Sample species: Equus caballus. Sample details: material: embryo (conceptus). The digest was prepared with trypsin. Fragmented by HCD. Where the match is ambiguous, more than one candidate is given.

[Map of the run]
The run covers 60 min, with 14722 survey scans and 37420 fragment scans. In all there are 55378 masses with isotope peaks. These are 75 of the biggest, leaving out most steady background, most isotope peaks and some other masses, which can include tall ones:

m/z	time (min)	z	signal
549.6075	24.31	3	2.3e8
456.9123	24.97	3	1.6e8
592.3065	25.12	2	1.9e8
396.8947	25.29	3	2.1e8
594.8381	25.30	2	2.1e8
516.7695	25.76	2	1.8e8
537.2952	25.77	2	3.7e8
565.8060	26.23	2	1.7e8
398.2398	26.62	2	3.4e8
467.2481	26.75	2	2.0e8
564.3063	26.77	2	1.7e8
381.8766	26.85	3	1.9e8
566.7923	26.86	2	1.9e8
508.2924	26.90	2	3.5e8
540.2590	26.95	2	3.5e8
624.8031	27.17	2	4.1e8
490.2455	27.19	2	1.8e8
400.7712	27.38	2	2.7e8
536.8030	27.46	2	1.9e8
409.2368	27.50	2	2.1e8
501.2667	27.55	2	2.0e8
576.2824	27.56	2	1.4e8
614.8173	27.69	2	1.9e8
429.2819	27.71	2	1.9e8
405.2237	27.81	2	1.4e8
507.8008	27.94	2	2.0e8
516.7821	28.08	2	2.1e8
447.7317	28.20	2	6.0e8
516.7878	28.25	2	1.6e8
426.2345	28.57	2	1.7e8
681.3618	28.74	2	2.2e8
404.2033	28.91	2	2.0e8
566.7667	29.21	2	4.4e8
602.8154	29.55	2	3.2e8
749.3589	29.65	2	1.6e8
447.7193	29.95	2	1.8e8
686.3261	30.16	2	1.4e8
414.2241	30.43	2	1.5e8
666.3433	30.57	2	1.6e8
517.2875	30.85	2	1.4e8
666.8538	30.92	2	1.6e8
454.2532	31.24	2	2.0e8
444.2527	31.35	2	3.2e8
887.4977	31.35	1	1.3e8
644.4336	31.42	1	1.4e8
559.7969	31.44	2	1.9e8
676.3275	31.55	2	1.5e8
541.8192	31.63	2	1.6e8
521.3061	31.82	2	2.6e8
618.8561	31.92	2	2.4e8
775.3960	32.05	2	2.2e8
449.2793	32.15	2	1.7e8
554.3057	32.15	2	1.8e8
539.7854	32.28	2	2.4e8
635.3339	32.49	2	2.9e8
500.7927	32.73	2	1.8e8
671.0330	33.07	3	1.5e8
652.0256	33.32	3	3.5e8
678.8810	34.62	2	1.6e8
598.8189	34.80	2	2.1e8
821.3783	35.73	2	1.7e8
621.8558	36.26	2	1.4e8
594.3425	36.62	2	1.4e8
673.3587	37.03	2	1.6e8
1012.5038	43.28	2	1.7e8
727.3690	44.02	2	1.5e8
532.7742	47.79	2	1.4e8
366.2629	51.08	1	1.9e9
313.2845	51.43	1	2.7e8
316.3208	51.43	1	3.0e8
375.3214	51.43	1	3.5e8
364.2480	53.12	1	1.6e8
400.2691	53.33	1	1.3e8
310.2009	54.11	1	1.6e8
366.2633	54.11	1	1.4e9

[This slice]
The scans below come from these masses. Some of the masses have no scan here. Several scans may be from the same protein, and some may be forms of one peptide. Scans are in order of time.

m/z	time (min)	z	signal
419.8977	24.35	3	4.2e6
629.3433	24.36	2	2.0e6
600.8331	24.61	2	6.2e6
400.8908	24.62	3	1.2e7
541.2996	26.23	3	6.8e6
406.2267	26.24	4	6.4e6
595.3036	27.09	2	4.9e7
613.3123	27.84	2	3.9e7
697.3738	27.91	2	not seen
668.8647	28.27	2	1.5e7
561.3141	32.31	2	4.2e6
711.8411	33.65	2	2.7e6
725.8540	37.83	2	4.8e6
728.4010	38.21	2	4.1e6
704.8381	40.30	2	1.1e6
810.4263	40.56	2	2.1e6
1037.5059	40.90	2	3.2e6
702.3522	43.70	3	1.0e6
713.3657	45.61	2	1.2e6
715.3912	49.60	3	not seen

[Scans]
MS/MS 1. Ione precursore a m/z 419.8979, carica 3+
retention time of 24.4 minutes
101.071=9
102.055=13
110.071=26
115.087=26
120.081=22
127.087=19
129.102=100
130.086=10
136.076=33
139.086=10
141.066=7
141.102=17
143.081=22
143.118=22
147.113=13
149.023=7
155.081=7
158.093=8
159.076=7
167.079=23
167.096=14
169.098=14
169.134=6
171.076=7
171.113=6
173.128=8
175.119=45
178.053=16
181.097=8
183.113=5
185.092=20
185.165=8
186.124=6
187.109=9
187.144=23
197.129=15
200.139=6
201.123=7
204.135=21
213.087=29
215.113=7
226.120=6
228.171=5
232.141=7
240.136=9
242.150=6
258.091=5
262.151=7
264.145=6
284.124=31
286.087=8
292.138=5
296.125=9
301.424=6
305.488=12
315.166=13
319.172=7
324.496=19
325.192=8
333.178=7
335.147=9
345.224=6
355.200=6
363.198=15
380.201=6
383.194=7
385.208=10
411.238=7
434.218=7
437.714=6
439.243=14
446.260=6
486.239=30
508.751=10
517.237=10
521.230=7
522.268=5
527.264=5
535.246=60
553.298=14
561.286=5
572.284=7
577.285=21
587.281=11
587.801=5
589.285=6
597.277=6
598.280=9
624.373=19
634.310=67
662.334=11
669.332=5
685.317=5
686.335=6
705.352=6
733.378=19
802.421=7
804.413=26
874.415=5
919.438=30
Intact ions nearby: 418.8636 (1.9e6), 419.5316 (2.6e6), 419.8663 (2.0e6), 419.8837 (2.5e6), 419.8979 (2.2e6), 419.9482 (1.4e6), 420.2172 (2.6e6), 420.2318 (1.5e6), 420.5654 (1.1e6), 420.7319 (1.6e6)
Peak identities: 175.119 -> y1 | 262.151 -> y2 | 363.198 -> y3 | 535.246 -> y4 | 634.310 -> y5 | 705.352 -> y6 | 228.171 -> b2 | 624.373 -> b6 | 158.093 -> y1-NH3 | 517.237 -> y4-H2O | 439.243 -> b8-H2O^2 | 102.055 -> Imm-E
Best candidate: VKVEPAVD[Carbamidomethyl]TSR (prob. 0.90)
From: Filamin B (FLNB, A0A5F5PVA4)

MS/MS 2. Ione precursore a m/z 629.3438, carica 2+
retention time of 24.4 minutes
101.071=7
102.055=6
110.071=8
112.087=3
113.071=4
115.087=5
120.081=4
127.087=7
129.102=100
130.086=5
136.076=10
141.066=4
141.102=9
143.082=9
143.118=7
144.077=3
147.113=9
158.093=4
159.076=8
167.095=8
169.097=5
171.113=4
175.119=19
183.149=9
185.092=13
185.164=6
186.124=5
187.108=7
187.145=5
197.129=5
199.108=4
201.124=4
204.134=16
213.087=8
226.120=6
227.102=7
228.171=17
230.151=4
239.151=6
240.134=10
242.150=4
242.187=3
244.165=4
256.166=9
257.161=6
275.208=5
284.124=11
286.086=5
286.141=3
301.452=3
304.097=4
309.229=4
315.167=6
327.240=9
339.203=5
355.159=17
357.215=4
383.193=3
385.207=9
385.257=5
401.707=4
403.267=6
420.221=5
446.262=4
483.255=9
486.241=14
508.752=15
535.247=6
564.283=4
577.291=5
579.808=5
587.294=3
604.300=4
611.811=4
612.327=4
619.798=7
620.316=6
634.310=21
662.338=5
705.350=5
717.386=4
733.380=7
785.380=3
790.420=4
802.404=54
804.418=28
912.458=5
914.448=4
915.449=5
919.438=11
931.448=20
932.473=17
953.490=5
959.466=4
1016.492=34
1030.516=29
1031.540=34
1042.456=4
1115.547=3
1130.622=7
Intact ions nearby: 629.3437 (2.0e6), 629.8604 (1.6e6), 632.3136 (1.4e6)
Peak identities: 175.119 -> y1 | 535.247 -> y4 | 634.310 -> y5 | 705.350 -> y6 | 802.404 -> y7 | 401.707 -> y7^2 | 931.448 -> y8 | 1030.516 -> y9 | 579.808 -> y10^2 | 228.171 -> b2 | 327.240 -> b3 | 158.093 -> y1-NH3 | 785.380 -> y7-NH3 | 309.229 -> b3-H2O | 339.203 -> int KVE-H2O | 357.215 -> int KVE | 102.055 -> Imm-E | 112.087 -> Imm-R-NH3
Best candidate: VKVEPAVD[Carbamidomethyl]TSR (prob. 0.30) / anything else (prob. 0.70)
From: Filamin B (FLNB, A0A5F5PVA4), if the peptide is right

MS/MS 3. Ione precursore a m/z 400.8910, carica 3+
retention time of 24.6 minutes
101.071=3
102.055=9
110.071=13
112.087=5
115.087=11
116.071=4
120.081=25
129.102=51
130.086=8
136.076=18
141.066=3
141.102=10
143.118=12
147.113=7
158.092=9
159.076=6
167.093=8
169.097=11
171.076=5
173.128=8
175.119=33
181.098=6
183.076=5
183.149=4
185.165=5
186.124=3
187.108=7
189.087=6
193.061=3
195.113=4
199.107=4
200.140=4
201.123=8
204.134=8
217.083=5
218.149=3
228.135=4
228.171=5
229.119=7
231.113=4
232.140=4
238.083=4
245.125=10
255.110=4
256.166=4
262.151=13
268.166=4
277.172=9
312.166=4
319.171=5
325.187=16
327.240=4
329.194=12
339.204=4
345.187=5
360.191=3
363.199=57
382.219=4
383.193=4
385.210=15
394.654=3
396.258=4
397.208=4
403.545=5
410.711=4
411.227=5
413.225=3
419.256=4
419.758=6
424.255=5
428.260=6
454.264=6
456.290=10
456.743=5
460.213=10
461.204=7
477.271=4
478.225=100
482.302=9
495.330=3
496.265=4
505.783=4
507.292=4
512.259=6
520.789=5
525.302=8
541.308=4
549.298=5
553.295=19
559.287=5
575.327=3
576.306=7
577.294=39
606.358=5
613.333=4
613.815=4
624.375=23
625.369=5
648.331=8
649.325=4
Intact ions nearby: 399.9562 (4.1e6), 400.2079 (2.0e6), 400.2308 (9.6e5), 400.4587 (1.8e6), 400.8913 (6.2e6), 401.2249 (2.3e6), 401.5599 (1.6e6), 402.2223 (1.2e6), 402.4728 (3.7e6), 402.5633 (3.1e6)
Relative to scan 1, this peptide measures about 57.02 Da lighter. Recurring here: that scan's b2, b6, y1, y2 and y3. Shifted by that mass: that scan's y4 to 478.225, y5 to 577.294, y6 to 648.331.
Peak identities: 175.119 -> y1 | 262.151 -> y2 | 363.199 -> y3 | 478.225 -> y4 | 577.294 -> y5 | 648.331 -> y6 | 228.171 -> b2 | 327.240 -> b3 | 277.172 -> b5^2 | 624.375 -> b6 | 158.092 -> y1-NH3 | 245.125 -> y2-NH3 | 345.187 -> y3-H2O | 460.213 -> y4-H2O | 461.204 -> y4-NH3 | 559.287 -> y5-H2O | 268.166 -> b5-H2O^2 | 606.358 -> b6-H2O | 411.227 -> b8-NH3^2 | 383.193 -> int PAVD | 397.208 -> int VEPA | 454.264 -> int KVEP | 102.055 -> Imm-E | 112.087 -> Imm-R-NH3
Best candidate: VKVEPAVDTSR (prob. 0.98)
From: Filamin B (FLNB, A0A5F5PVA4)

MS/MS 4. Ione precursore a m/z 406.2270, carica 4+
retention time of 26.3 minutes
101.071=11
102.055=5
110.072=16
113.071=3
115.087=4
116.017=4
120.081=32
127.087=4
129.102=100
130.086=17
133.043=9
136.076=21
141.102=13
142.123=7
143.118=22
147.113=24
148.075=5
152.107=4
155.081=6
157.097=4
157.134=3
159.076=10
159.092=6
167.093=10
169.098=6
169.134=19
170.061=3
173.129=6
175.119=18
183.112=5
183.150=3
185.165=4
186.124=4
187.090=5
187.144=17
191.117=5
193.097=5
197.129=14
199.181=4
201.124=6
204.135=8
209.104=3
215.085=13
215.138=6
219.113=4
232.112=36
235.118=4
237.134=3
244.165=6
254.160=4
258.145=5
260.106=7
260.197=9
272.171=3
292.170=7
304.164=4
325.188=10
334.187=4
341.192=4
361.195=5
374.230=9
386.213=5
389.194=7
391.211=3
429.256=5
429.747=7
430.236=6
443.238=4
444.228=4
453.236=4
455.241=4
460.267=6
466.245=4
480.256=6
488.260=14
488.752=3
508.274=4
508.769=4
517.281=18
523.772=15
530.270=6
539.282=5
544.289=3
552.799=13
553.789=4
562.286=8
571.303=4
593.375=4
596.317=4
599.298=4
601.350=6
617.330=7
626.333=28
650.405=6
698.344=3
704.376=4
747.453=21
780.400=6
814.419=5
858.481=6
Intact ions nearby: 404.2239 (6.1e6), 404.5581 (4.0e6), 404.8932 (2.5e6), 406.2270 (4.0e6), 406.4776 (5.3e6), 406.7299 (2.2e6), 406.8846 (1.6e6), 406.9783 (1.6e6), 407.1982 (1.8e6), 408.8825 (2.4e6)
Peak identities: 147.113 -> y1 | 260.197 -> y2 | 593.375 -> y5 | 650.405 -> y6 | 747.453 -> y7 | 374.230 -> y7^2 | 260.106 -> b2 | 129.102 -> y1-H2O | 130.086 -> y1-NH3 | 858.481 -> y8-NH3 | 429.747 -> y8-NH3^2 | 133.043 -> a1 | 232.112 -> a2 | 325.188 -> int PVQ | 334.187 -> int PHV | 389.194 -> int PGPH | 391.211 -> int GPHV | 488.260 -> int PGPHV | 601.350 -> int PGPHVI | 101.071 -> Imm-Q | 110.072 -> Imm-H | 136.076 -> Imm-Y
Best candidate: C[Carbamidomethyl]VYKPVQPGPHVIK (prob. 0.90)
From: Filamin B (FLNB, A0A5F5PVA4)

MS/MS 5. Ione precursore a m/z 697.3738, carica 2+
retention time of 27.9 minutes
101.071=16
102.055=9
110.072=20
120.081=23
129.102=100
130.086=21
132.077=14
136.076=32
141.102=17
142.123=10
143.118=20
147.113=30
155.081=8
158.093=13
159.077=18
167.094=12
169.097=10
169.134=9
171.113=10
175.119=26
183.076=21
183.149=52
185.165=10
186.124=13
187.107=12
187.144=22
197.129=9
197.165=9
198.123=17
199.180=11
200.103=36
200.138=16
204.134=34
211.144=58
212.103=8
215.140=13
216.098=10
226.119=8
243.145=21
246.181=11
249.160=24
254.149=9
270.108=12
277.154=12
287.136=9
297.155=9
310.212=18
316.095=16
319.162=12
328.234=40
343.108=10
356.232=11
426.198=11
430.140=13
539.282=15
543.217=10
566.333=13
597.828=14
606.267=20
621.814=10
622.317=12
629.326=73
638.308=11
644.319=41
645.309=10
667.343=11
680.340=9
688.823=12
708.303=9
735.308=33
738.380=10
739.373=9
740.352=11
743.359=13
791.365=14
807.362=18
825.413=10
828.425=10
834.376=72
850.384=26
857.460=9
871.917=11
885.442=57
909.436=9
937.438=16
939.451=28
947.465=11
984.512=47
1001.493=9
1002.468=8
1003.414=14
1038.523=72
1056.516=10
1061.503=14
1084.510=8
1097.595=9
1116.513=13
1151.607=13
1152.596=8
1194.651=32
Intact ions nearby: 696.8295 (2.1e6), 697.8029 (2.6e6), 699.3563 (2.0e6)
Peak identities: 147.113 -> y1 | 319.162 -> y2 | 629.326 -> y5 | 828.425 -> y7 | 885.442 -> y8 | 984.512 -> y9 | 1097.595 -> y10 | 1194.651 -> y11 | 597.828 -> y11^2 | 200.103 -> b2 | 297.155 -> b3 | 566.333 -> b6 | 129.102 -> y1-H2O | 130.086 -> y1-NH3 | 739.373 -> y6-H2O | 740.352 -> y6-NH3 | 183.076 -> b2-NH3 | 310.212 -> int PLV | 101.071 -> Imm-Q
Best candidate: AQPLVGAQPNVD[Carbamidomethyl]K (prob. 0.70) / anything else (prob. 0.30)
From: 2-oxoglutarate dehydrogenase complex component E1 (OGDH, F6WSE2), if the peptide is right

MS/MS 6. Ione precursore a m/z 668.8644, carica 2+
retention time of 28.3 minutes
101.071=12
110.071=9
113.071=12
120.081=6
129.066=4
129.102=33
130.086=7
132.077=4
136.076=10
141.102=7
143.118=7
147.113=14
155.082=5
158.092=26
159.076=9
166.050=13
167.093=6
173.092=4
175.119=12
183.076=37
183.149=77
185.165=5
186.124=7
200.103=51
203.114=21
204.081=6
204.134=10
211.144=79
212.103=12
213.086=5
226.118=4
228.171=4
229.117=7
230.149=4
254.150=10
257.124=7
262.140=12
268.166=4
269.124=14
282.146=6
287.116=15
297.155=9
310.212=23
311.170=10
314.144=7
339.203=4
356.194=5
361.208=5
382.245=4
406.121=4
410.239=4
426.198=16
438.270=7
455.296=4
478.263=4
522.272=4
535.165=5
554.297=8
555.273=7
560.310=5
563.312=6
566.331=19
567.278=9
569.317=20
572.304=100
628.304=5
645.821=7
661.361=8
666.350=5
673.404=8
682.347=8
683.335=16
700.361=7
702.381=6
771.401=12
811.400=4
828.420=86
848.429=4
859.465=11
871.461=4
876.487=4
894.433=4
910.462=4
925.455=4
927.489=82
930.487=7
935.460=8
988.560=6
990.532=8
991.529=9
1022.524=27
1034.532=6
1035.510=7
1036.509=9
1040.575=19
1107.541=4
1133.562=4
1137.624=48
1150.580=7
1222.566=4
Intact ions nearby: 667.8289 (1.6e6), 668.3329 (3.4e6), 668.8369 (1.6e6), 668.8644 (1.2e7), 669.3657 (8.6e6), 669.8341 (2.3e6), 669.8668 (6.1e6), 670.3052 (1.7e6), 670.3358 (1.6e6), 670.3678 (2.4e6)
Peak identities: 147.113 -> y1 | 262.140 -> y2 | 361.208 -> y3 | 572.304 -> y5 | 700.361 -> y6 | 771.401 -> y7 | 828.420 -> y8 | 927.489 -> y9 | 1040.575 -> y10 | 1137.624 -> y11 | 569.317 -> y11^2 | 200.103 -> b2 | 297.155 -> b3 | 410.239 -> b4 | 566.331 -> b6 | 129.102 -> y1-H2O | 130.086 -> y1-NH3 | 554.297 -> y5-H2O | 555.273 -> y5-NH3 | 682.347 -> y6-H2O | 683.335 -> y6-NH3 | 811.400 -> y8-NH3 | 910.462 -> y9-NH3 | 560.310 -> y11-H2O^2 | 183.076 -> b2-NH3 | 382.245 -> a4 | 129.066 -> int GA | 183.149 -> int PL-CO | 211.144 -> int PL | 212.103 -> int PN | 226.118 -> int QP | 257.124 -> int GAQ | 310.212 -> int PLV | 311.170 -> int PNV | 339.203 -> int QPL | 356.194 -> int VGAQ | 426.198 -> int PNVD | 438.270 -> int QPLV | 101.071 -> Imm-Q
Best candidate: AQPLVGAQPNVDK (prob. 0.99)
From: 2-oxoglutarate dehydrogenase complex component E1 (OGDH, F6WSE2)

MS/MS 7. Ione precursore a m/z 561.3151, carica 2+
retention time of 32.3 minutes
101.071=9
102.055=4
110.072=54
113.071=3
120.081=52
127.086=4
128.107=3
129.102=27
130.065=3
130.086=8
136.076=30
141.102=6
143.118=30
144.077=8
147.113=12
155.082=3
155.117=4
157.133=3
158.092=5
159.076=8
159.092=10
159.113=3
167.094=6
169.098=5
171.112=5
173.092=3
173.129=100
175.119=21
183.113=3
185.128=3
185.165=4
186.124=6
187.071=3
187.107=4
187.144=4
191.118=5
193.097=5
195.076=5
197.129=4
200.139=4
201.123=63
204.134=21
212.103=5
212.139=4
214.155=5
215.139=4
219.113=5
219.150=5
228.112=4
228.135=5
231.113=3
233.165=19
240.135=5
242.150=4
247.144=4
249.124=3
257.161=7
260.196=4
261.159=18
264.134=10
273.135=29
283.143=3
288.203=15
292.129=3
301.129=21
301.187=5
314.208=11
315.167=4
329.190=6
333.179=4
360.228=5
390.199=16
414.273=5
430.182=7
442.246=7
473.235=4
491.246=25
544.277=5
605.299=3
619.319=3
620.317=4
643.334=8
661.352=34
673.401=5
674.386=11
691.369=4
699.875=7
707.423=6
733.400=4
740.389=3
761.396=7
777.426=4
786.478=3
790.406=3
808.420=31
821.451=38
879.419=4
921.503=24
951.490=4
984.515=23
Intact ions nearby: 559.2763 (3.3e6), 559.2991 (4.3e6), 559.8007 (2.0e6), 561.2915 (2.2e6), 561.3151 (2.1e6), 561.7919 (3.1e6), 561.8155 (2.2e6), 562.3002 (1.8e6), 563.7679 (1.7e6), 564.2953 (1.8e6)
Peak identities: 147.113 -> y1 | 204.134 -> y2 | 333.179 -> y3 | 390.199 -> y4 | 491.246 -> y5 | 661.352 -> y7 | 808.420 -> y8 | 921.503 -> y9 | 201.123 -> b2 | 314.208 -> b3 | 129.102 -> y1-H2O | 130.086 -> y1-NH3 | 186.124 -> y2-H2O | 187.107 -> y2-NH3 | 315.167 -> y3-H2O | 473.235 -> y5-H2O | 544.277 -> y6-H2O | 273.135 -> y6-NH3^2 | 790.406 -> y8-H2O | 183.113 -> b2-H2O | 173.129 -> a2 | 143.118 -> int VA-CO | 155.082 -> int AT-H2O | 159.076 -> int TG | 171.112 -> int VA | 173.092 -> int AT | 187.071 -> int GE | 219.150 -> int FV-CO | 233.165 -> int IF-CO | 247.144 -> int FV | 261.159 -> int IF | 360.228 -> int VIF | 102.055 -> Imm-E | 120.081 -> Imm-F
Best candidate: TVIFVATGEGK (prob. 0.99)
From: 6-phosphogluconolactonase (PGLS, F6RL46)

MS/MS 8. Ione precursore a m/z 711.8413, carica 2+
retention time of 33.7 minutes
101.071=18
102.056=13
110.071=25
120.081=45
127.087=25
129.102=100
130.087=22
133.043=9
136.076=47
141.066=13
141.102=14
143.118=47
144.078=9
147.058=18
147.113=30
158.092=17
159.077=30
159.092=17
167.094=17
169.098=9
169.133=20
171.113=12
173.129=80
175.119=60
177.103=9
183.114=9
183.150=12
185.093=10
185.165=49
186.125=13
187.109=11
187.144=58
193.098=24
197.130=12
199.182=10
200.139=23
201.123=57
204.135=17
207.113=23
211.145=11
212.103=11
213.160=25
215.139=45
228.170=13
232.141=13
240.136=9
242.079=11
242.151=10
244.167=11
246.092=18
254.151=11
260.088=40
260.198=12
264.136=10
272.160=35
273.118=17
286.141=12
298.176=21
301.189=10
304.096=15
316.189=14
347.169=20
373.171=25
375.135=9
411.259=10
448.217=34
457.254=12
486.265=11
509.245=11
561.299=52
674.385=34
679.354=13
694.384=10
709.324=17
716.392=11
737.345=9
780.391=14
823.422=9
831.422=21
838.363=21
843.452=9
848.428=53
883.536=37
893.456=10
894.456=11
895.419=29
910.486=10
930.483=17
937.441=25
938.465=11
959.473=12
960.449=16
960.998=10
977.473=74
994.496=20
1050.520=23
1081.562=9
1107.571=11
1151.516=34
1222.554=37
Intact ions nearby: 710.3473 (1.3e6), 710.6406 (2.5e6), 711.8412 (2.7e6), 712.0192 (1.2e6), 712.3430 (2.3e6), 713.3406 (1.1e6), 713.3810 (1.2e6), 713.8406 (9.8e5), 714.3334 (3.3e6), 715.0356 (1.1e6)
Peak identities: 175.119 -> y1 | 232.141 -> y2 | 709.324 -> y6 | 838.363 -> y7 | 937.441 -> y8 | 1050.520 -> y9 | 260.088 -> b2 | 373.171 -> b3 | 486.265 -> b4 | 158.092 -> y1-NH3 | 242.079 -> b2-H2O | 101.071 -> Imm-Q | 102.056 -> Imm-E | 136.076 -> Imm-Y
Best candidate: [Carbamidomethyl]-SDILVEYQGEGR (prob. 0.20) / SD[Carbamidomethyl]ILVEYQGEGR (prob. 0.20) / anything else (prob. 0.60)
Too few site-determining ions to place the modification firmly.
From: N-acetylglucosamine-6-sulfatase (GNS, A0A3Q2I189), if the peptide is right

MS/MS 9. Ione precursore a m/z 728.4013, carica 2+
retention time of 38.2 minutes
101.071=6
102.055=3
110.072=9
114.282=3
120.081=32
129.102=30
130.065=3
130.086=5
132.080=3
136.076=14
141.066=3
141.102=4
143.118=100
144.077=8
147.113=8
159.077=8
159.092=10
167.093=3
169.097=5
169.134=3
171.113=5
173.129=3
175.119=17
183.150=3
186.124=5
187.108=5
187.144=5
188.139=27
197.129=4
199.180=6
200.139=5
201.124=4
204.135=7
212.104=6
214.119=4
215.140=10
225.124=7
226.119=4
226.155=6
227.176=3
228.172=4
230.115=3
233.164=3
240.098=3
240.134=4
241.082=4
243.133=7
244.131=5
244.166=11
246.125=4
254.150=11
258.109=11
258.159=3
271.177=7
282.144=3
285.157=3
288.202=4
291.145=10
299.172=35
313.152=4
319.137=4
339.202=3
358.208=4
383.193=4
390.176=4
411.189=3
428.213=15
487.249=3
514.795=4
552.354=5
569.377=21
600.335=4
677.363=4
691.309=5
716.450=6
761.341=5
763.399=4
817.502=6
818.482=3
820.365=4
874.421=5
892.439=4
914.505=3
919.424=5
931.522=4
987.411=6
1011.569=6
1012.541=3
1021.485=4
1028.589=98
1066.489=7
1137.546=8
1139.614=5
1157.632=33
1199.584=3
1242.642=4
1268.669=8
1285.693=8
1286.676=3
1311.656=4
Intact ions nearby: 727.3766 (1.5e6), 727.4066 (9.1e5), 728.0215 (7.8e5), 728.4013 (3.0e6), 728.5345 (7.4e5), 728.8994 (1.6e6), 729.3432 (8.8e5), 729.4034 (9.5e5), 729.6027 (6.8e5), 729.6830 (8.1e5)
Peak identities: 175.119 -> y1 | 288.202 -> y2 | 569.377 -> y5 | 716.450 -> y6 | 817.502 -> y7 | 931.522 -> y8 | 1028.589 -> y9 | 514.795 -> y9^2 | 1157.632 -> y10 | 1285.693 -> y11 | 171.113 -> b1 | 299.172 -> b2 | 428.213 -> b3 | 552.354 -> y5-NH3 | 914.505 -> y8-NH3 | 1011.569 -> y9-NH3 | 1139.614 -> y10-H2O | 1268.669 -> y11-NH3 | 282.144 -> b2-NH3 | 411.189 -> b3-NH3 | 143.118 -> a1 | 271.177 -> a2 | 141.102 -> int PA-CO | 169.097 -> int PA | 199.180 -> int IL-CO | 212.104 -> int PN | 227.176 -> int IL | 230.115 -> int QE-CO | 240.098 -> int QE-H2O | 258.109 -> int QE | 313.152 -> int PNT | 101.071 -> Imm-Q | 102.055 -> Imm-E | 120.081 -> Imm-F
Best candidate: [Carbamidomethyl]-IQEPNTFPAILR (prob. 0.85) / anything else (prob. 0.15)
From: N-acetylglucosamine-6-sulfatase (GNS, A0A3Q2I189)

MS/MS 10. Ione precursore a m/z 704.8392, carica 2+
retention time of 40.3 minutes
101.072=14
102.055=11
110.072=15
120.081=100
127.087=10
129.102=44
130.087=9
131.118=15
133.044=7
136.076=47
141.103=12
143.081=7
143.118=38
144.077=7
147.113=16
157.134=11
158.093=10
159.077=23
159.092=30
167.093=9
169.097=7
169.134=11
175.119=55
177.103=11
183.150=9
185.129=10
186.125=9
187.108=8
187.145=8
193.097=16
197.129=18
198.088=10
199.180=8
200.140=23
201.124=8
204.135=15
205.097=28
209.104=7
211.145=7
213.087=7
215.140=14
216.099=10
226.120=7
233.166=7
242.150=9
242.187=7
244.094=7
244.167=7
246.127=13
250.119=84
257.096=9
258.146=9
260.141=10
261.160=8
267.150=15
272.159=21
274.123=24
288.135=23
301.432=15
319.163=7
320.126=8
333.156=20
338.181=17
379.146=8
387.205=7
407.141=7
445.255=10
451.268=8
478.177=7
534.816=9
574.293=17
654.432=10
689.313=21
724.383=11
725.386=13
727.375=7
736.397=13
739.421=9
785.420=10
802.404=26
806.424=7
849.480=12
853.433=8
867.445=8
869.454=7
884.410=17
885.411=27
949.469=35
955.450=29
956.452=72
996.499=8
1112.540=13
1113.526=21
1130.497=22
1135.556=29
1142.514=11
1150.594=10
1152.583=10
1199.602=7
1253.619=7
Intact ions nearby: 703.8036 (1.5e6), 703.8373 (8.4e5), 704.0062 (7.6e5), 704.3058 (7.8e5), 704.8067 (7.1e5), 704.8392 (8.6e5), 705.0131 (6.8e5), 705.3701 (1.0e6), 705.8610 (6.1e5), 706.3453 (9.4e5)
Peak identities: 175.119 -> y1 | 574.293 -> y5 | 689.313 -> y6 | 802.404 -> y7 | 949.469 -> y8 | 1135.556 -> y9 | 274.123 -> b2 | 158.093 -> y1-NH3 | 246.127 -> a2 | 120.081 -> Imm-F | 133.044 -> Imm-C(cam) | 159.092 -> Imm-W
Best candidate: LC[Carbamidomethyl]WFLDE[Carbamidomethyl]AAAR (prob. 0.50) / anything else (prob. 0.50)
From: 6-phosphogluconolactonase (PGLS, F6RL46), if the peptide is right

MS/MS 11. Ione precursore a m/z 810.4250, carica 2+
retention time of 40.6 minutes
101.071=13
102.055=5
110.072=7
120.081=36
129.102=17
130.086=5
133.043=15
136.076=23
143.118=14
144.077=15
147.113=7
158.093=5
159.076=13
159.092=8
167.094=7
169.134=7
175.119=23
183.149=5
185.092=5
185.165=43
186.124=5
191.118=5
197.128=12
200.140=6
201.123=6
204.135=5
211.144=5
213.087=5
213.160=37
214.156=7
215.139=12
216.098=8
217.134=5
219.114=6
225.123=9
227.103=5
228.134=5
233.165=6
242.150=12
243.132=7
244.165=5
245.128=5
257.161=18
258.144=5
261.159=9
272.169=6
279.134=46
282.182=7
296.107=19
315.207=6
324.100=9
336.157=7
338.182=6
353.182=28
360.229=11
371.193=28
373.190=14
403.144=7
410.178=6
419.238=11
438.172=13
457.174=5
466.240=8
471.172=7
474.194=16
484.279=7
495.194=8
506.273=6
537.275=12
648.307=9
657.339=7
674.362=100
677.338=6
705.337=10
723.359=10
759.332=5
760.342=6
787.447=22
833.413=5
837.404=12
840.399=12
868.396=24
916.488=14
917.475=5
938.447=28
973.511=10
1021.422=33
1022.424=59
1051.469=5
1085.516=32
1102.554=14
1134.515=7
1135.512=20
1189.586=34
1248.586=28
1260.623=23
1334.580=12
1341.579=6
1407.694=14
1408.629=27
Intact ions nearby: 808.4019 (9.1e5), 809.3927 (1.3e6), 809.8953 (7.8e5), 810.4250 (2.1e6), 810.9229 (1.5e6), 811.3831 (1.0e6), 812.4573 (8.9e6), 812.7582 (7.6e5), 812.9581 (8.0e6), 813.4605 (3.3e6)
Peak identities: 175.119 -> y1 | 419.238 -> y3 | 506.273 -> y4 | 674.362 -> y6 | 787.447 -> y7 | 916.488 -> y8 | 1102.554 -> y9 | 1189.586 -> y10 | 1260.623 -> y11 | 1407.694 -> y12 | 213.160 -> b2 | 360.229 -> b3 | 833.413 -> b7 | 158.093 -> y1-NH3 | 657.339 -> y6-NH3 | 185.165 -> a2 | 282.182 -> int IPA | 353.182 -> int PASP | 403.144 -> int SE[Carbamidomethyl]E | 102.055 -> Imm-E | 120.081 -> Imm-F
Best candidate: VLFASE[Carbamidomethyl]EIPASPFR (prob. 0.55) / VLFASEE[Carbamidomethyl]IPASPFR (prob. 0.20) / anything else (prob. 0.25)
Too few site-determining ions to place the modification firmly.
From: Filamin B (FLNB, A0A5F5PVA4), if the peptide is right

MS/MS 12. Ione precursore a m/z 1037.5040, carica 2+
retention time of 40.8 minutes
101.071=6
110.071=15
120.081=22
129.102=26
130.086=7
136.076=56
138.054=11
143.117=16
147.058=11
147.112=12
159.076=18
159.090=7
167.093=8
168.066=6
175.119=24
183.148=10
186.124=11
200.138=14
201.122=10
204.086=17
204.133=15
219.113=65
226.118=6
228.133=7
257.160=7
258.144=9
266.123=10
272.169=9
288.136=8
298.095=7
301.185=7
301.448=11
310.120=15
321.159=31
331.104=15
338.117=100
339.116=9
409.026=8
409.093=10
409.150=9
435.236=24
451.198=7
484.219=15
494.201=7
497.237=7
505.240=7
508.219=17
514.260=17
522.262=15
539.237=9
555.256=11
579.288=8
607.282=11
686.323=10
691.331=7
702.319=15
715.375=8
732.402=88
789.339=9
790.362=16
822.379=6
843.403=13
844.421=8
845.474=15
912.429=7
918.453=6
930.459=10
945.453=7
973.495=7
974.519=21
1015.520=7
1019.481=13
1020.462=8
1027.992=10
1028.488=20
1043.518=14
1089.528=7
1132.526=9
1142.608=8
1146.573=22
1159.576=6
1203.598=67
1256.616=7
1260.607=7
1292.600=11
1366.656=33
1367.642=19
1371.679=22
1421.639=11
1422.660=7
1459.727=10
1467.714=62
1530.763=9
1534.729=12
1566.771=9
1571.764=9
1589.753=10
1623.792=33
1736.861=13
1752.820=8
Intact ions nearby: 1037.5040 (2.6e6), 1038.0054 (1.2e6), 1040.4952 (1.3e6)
Peak identities: 175.119 -> y1 | 435.236 -> y3 | 522.262 -> y4 | 732.402 -> y6 | 845.474 -> y7 | 974.519 -> y8 | 1146.573 -> y10 | 1203.598 -> y11 | 1366.656 -> y12 | 1467.714 -> y13 | 1566.771 -> y14 | 1623.792 -> y15 | 1736.861 -> y16 | 338.117 -> b2 | 451.198 -> b3 | 508.219 -> b4 | 607.282 -> b5 | 321.159 -> y2-NH3 | 505.240 -> y4-NH3 | 715.375 -> y6-NH3 | 1421.639 -> b13-H2O | 1534.729 -> b14-H2O | 310.120 -> a2 | 1028.488 -> p-H2O^2 | 201.122 -> int VT | 258.144 -> int GVT | 136.076 -> Imm-Y
Best candidate: [Carbamyl]-YMIGVTYGGDEIPLSPYR (prob. 0.80) / anything else (prob. 0.20)
From: Filamin B (FLNB, A0A5F5PVA4), if the peptide is right

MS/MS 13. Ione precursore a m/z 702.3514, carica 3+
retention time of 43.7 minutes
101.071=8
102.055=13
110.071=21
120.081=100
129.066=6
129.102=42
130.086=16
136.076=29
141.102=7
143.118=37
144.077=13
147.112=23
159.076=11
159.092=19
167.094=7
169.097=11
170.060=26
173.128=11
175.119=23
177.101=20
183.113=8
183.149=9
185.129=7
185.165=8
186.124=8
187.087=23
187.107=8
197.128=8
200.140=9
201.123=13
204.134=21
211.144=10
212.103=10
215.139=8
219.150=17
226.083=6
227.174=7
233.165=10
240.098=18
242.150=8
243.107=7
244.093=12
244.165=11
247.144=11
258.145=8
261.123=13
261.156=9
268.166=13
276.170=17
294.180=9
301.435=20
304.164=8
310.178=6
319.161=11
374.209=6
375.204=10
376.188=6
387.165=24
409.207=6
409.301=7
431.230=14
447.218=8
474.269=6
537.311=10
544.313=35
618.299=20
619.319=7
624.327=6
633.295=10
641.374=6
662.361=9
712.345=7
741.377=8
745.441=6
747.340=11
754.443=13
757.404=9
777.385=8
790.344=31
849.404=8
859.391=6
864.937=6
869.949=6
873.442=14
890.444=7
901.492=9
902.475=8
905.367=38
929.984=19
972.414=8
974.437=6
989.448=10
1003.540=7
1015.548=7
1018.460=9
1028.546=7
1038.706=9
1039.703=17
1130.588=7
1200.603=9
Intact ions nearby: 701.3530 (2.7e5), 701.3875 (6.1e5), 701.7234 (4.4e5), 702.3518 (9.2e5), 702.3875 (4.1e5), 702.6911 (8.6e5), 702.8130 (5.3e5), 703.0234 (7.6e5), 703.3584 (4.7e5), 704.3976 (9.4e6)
Peak identities: 147.112 -> y1 | 204.134 -> y2 | 319.161 -> y3 | 447.218 -> y4 | 633.295 -> y5 | 747.340 -> y6 | 989.448 -> y8 | 268.166 -> b2 | 431.230 -> b3 | 544.313 -> b4 | 641.374 -> b5 | 754.443 -> b6 | 129.102 -> y1-H2O | 130.086 -> y1-NH3 | 186.124 -> y2-H2O | 187.107 -> y2-NH3 | 972.414 -> y8-NH3 | 143.118 -> a1 | 374.209 -> int PYL | 101.071 -> Imm-Q | 120.081 -> Imm-F | 136.076 -> Imm-Y | 159.092 -> Imm-W
Best candidate: [Carbamidomethyl]-IPYLPITNFNQNWQDGK (prob. 0.70) / anything else (prob. 0.30)
From: Filamin B (FLNB, A0A5F5PVA4), if the peptide is right

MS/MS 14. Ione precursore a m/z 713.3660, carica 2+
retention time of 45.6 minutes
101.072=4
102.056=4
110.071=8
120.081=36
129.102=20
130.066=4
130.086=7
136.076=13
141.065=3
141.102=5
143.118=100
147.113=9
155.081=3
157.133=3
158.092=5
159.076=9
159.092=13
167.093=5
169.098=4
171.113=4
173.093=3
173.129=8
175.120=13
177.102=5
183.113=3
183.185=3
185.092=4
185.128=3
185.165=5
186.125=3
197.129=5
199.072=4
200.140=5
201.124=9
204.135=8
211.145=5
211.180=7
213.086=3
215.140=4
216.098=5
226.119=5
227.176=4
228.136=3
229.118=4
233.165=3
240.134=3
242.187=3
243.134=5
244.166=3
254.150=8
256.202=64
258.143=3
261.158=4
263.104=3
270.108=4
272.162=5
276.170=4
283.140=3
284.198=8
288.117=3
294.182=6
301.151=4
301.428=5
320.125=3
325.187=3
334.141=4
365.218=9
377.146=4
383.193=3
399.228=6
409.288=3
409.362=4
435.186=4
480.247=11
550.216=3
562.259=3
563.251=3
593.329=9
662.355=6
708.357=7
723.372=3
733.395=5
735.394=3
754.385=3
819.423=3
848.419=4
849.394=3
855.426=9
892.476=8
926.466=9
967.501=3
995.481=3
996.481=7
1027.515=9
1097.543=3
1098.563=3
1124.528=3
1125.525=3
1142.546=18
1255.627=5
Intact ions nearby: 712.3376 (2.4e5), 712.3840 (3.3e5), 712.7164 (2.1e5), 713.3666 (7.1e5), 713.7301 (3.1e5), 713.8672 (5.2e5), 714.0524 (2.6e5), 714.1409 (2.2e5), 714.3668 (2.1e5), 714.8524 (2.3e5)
Peak identities: 147.113 -> y1 | 294.182 -> y2 | 365.218 -> y3 | 480.247 -> y4 | 593.329 -> y5 | 708.357 -> y6 | 855.426 -> y7 | 926.466 -> y8 | 1027.515 -> y9 | 1142.546 -> y10 | 1255.627 -> y11 | 171.113 -> b1 | 284.198 -> b2 | 399.228 -> b3 | 129.102 -> y1-H2O | 130.086 -> y1-NH3 | 276.170 -> y2-H2O | 1124.528 -> y10-H2O | 1125.525 -> y10-NH3 | 143.118 -> a1 | 256.202 -> a2 | 155.081 -> int TA-H2O | 173.093 -> int TA | 201.124 -> int LD-CO | 229.118 -> int LD | 263.104 -> int FD | 334.141 -> int AFD | 435.186 -> int DTAF | 120.081 -> Imm-F
Best candidate: [Carbamidomethyl]-LLDTAFDLDAFK (prob. 0.85) / anything else (prob. 0.15)
From: 2-oxoglutarate dehydrogenase complex component E1 (OGDH, F6WSE2)

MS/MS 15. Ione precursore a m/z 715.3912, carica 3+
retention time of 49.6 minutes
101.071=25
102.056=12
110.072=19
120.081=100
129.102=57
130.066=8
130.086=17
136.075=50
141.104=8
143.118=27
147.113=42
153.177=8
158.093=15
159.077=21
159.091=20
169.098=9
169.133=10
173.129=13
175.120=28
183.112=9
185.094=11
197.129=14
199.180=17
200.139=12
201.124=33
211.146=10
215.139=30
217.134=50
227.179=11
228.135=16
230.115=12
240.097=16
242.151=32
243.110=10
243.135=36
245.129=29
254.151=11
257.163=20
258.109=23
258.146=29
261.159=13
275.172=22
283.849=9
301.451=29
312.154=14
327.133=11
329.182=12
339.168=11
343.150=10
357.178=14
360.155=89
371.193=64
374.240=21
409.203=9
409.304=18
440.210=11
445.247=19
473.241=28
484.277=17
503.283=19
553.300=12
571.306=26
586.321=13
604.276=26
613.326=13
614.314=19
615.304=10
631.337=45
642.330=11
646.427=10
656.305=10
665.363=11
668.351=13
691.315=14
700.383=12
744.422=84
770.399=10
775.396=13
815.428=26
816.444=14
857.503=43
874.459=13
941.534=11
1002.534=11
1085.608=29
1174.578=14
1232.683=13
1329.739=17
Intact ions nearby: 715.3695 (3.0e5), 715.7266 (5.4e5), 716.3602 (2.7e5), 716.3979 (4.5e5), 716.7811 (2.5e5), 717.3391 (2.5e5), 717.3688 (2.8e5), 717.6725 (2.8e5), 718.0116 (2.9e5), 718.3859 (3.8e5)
Peak identities: 147.113 -> y1 | 275.172 -> y2 | 374.240 -> y3 | 503.283 -> y4 | 631.337 -> y5 | 744.422 -> y6 | 857.503 -> y7 | 1085.608 -> y9 | 1232.683 -> y10 | 1329.739 -> y11 | 665.363 -> y11^2 | 243.135 -> b2 | 371.193 -> b3 | 484.277 -> b4 | 571.306 -> b5 | 668.351 -> b6 | 815.428 -> b7 | 1174.578 -> b10 | 129.102 -> y1-H2O | 130.086 -> y1-NH3 | 257.163 -> y2-H2O | 258.146 -> y2-NH3 | 613.326 -> y5-H2O | 614.314 -> y5-NH3 | 553.300 -> b5-H2O | 215.139 -> a2 | 329.182 -> int QLS | 339.168 -> int QEV-H2O | 357.178 -> int QEV | 360.155 -> int PFD | 445.247 -> int LSPF | 473.241 -> int PFDL | 586.321 -> int PFDLL | 604.276 -> int PFPFD | 101.071 -> Imm-Q | 102.056 -> Imm-E | 120.081 -> Imm-F
Best candidate: IEQLSPFPFDLLLQEVQK (prob. 0.99)
From: 2-oxoglutarate dehydrogenase complex component E1 (OGDH, F6WSE2)

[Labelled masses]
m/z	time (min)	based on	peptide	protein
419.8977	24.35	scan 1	VKVEPAVD[Carbamidomethyl]TSR	FLNB
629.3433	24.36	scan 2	VKVEPAVD[Carbamidomethyl]TSR (only a guess)	FLNB, if the peptide is right
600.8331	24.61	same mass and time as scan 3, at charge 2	VKVEPAVDTSR	FLNB
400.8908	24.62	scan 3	VKVEPAVDTSR	FLNB
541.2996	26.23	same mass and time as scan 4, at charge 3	C[Carbamidomethyl]VYKPVQPGPHVIK	FLNB
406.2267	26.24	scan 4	C[Carbamidomethyl]VYKPVQPGPHVIK	FLNB
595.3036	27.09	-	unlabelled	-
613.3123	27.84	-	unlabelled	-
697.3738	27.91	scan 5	AQPLVGAQPNVD[Carbamidomethyl]K (uncertain)	OGDH, if the peptide is right
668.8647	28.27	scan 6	AQPLVGAQPNVDK	OGDH
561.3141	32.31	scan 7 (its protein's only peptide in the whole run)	TVIFVATGEGK	PGLS (rests on one peptide)
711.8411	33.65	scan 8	[Carbamidomethyl]-SDILVEYQGEGR (only a guess)	GNS, if the peptide is right
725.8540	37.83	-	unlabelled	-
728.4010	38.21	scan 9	[Carbamidomethyl]-IQEPNTFPAILR	GNS
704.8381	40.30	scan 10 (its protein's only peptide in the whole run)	LC[Carbamidomethyl]WFLDE[Carbamidomethyl]AAAR (uncertain)	PGLS, if the peptide is right (rests on one peptide)
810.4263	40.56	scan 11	VLFASE[Carbamidomethyl]EIPASPFR (uncertain)	FLNB, if the peptide is right
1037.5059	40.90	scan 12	[Carbamyl]-YMIGVTYGGDEIPLSPYR (uncertain)	FLNB, if the peptide is right
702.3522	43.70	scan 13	[Carbamidomethyl]-IPYLPITNFNQNWQDGK (uncertain)	FLNB, if the peptide is right
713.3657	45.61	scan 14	[Carbamidomethyl]-LLDTAFDLDAFK	OGDH
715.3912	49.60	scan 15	IEQLSPFPFDLLLQEVQK	OGDH

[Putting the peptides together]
- Scans 1, 3 and 4: 2 peptides of Filamin B (FLNB, A0A5F5PVA4). These scans cover residues 416-429 and 1220-1230 of its 2633 residues. Scans 2, 11, 12 and 13 may belong here too.
- Scans 6, 14 and 15: 3 peptides of 2-oxoglutarate dehydrogenase complex component E1 (OGDH, F6WSE2). These scans cover residues 110-122, 959-976 and 1038-1049 of its 1052 residues. Scan 5 may belong here too.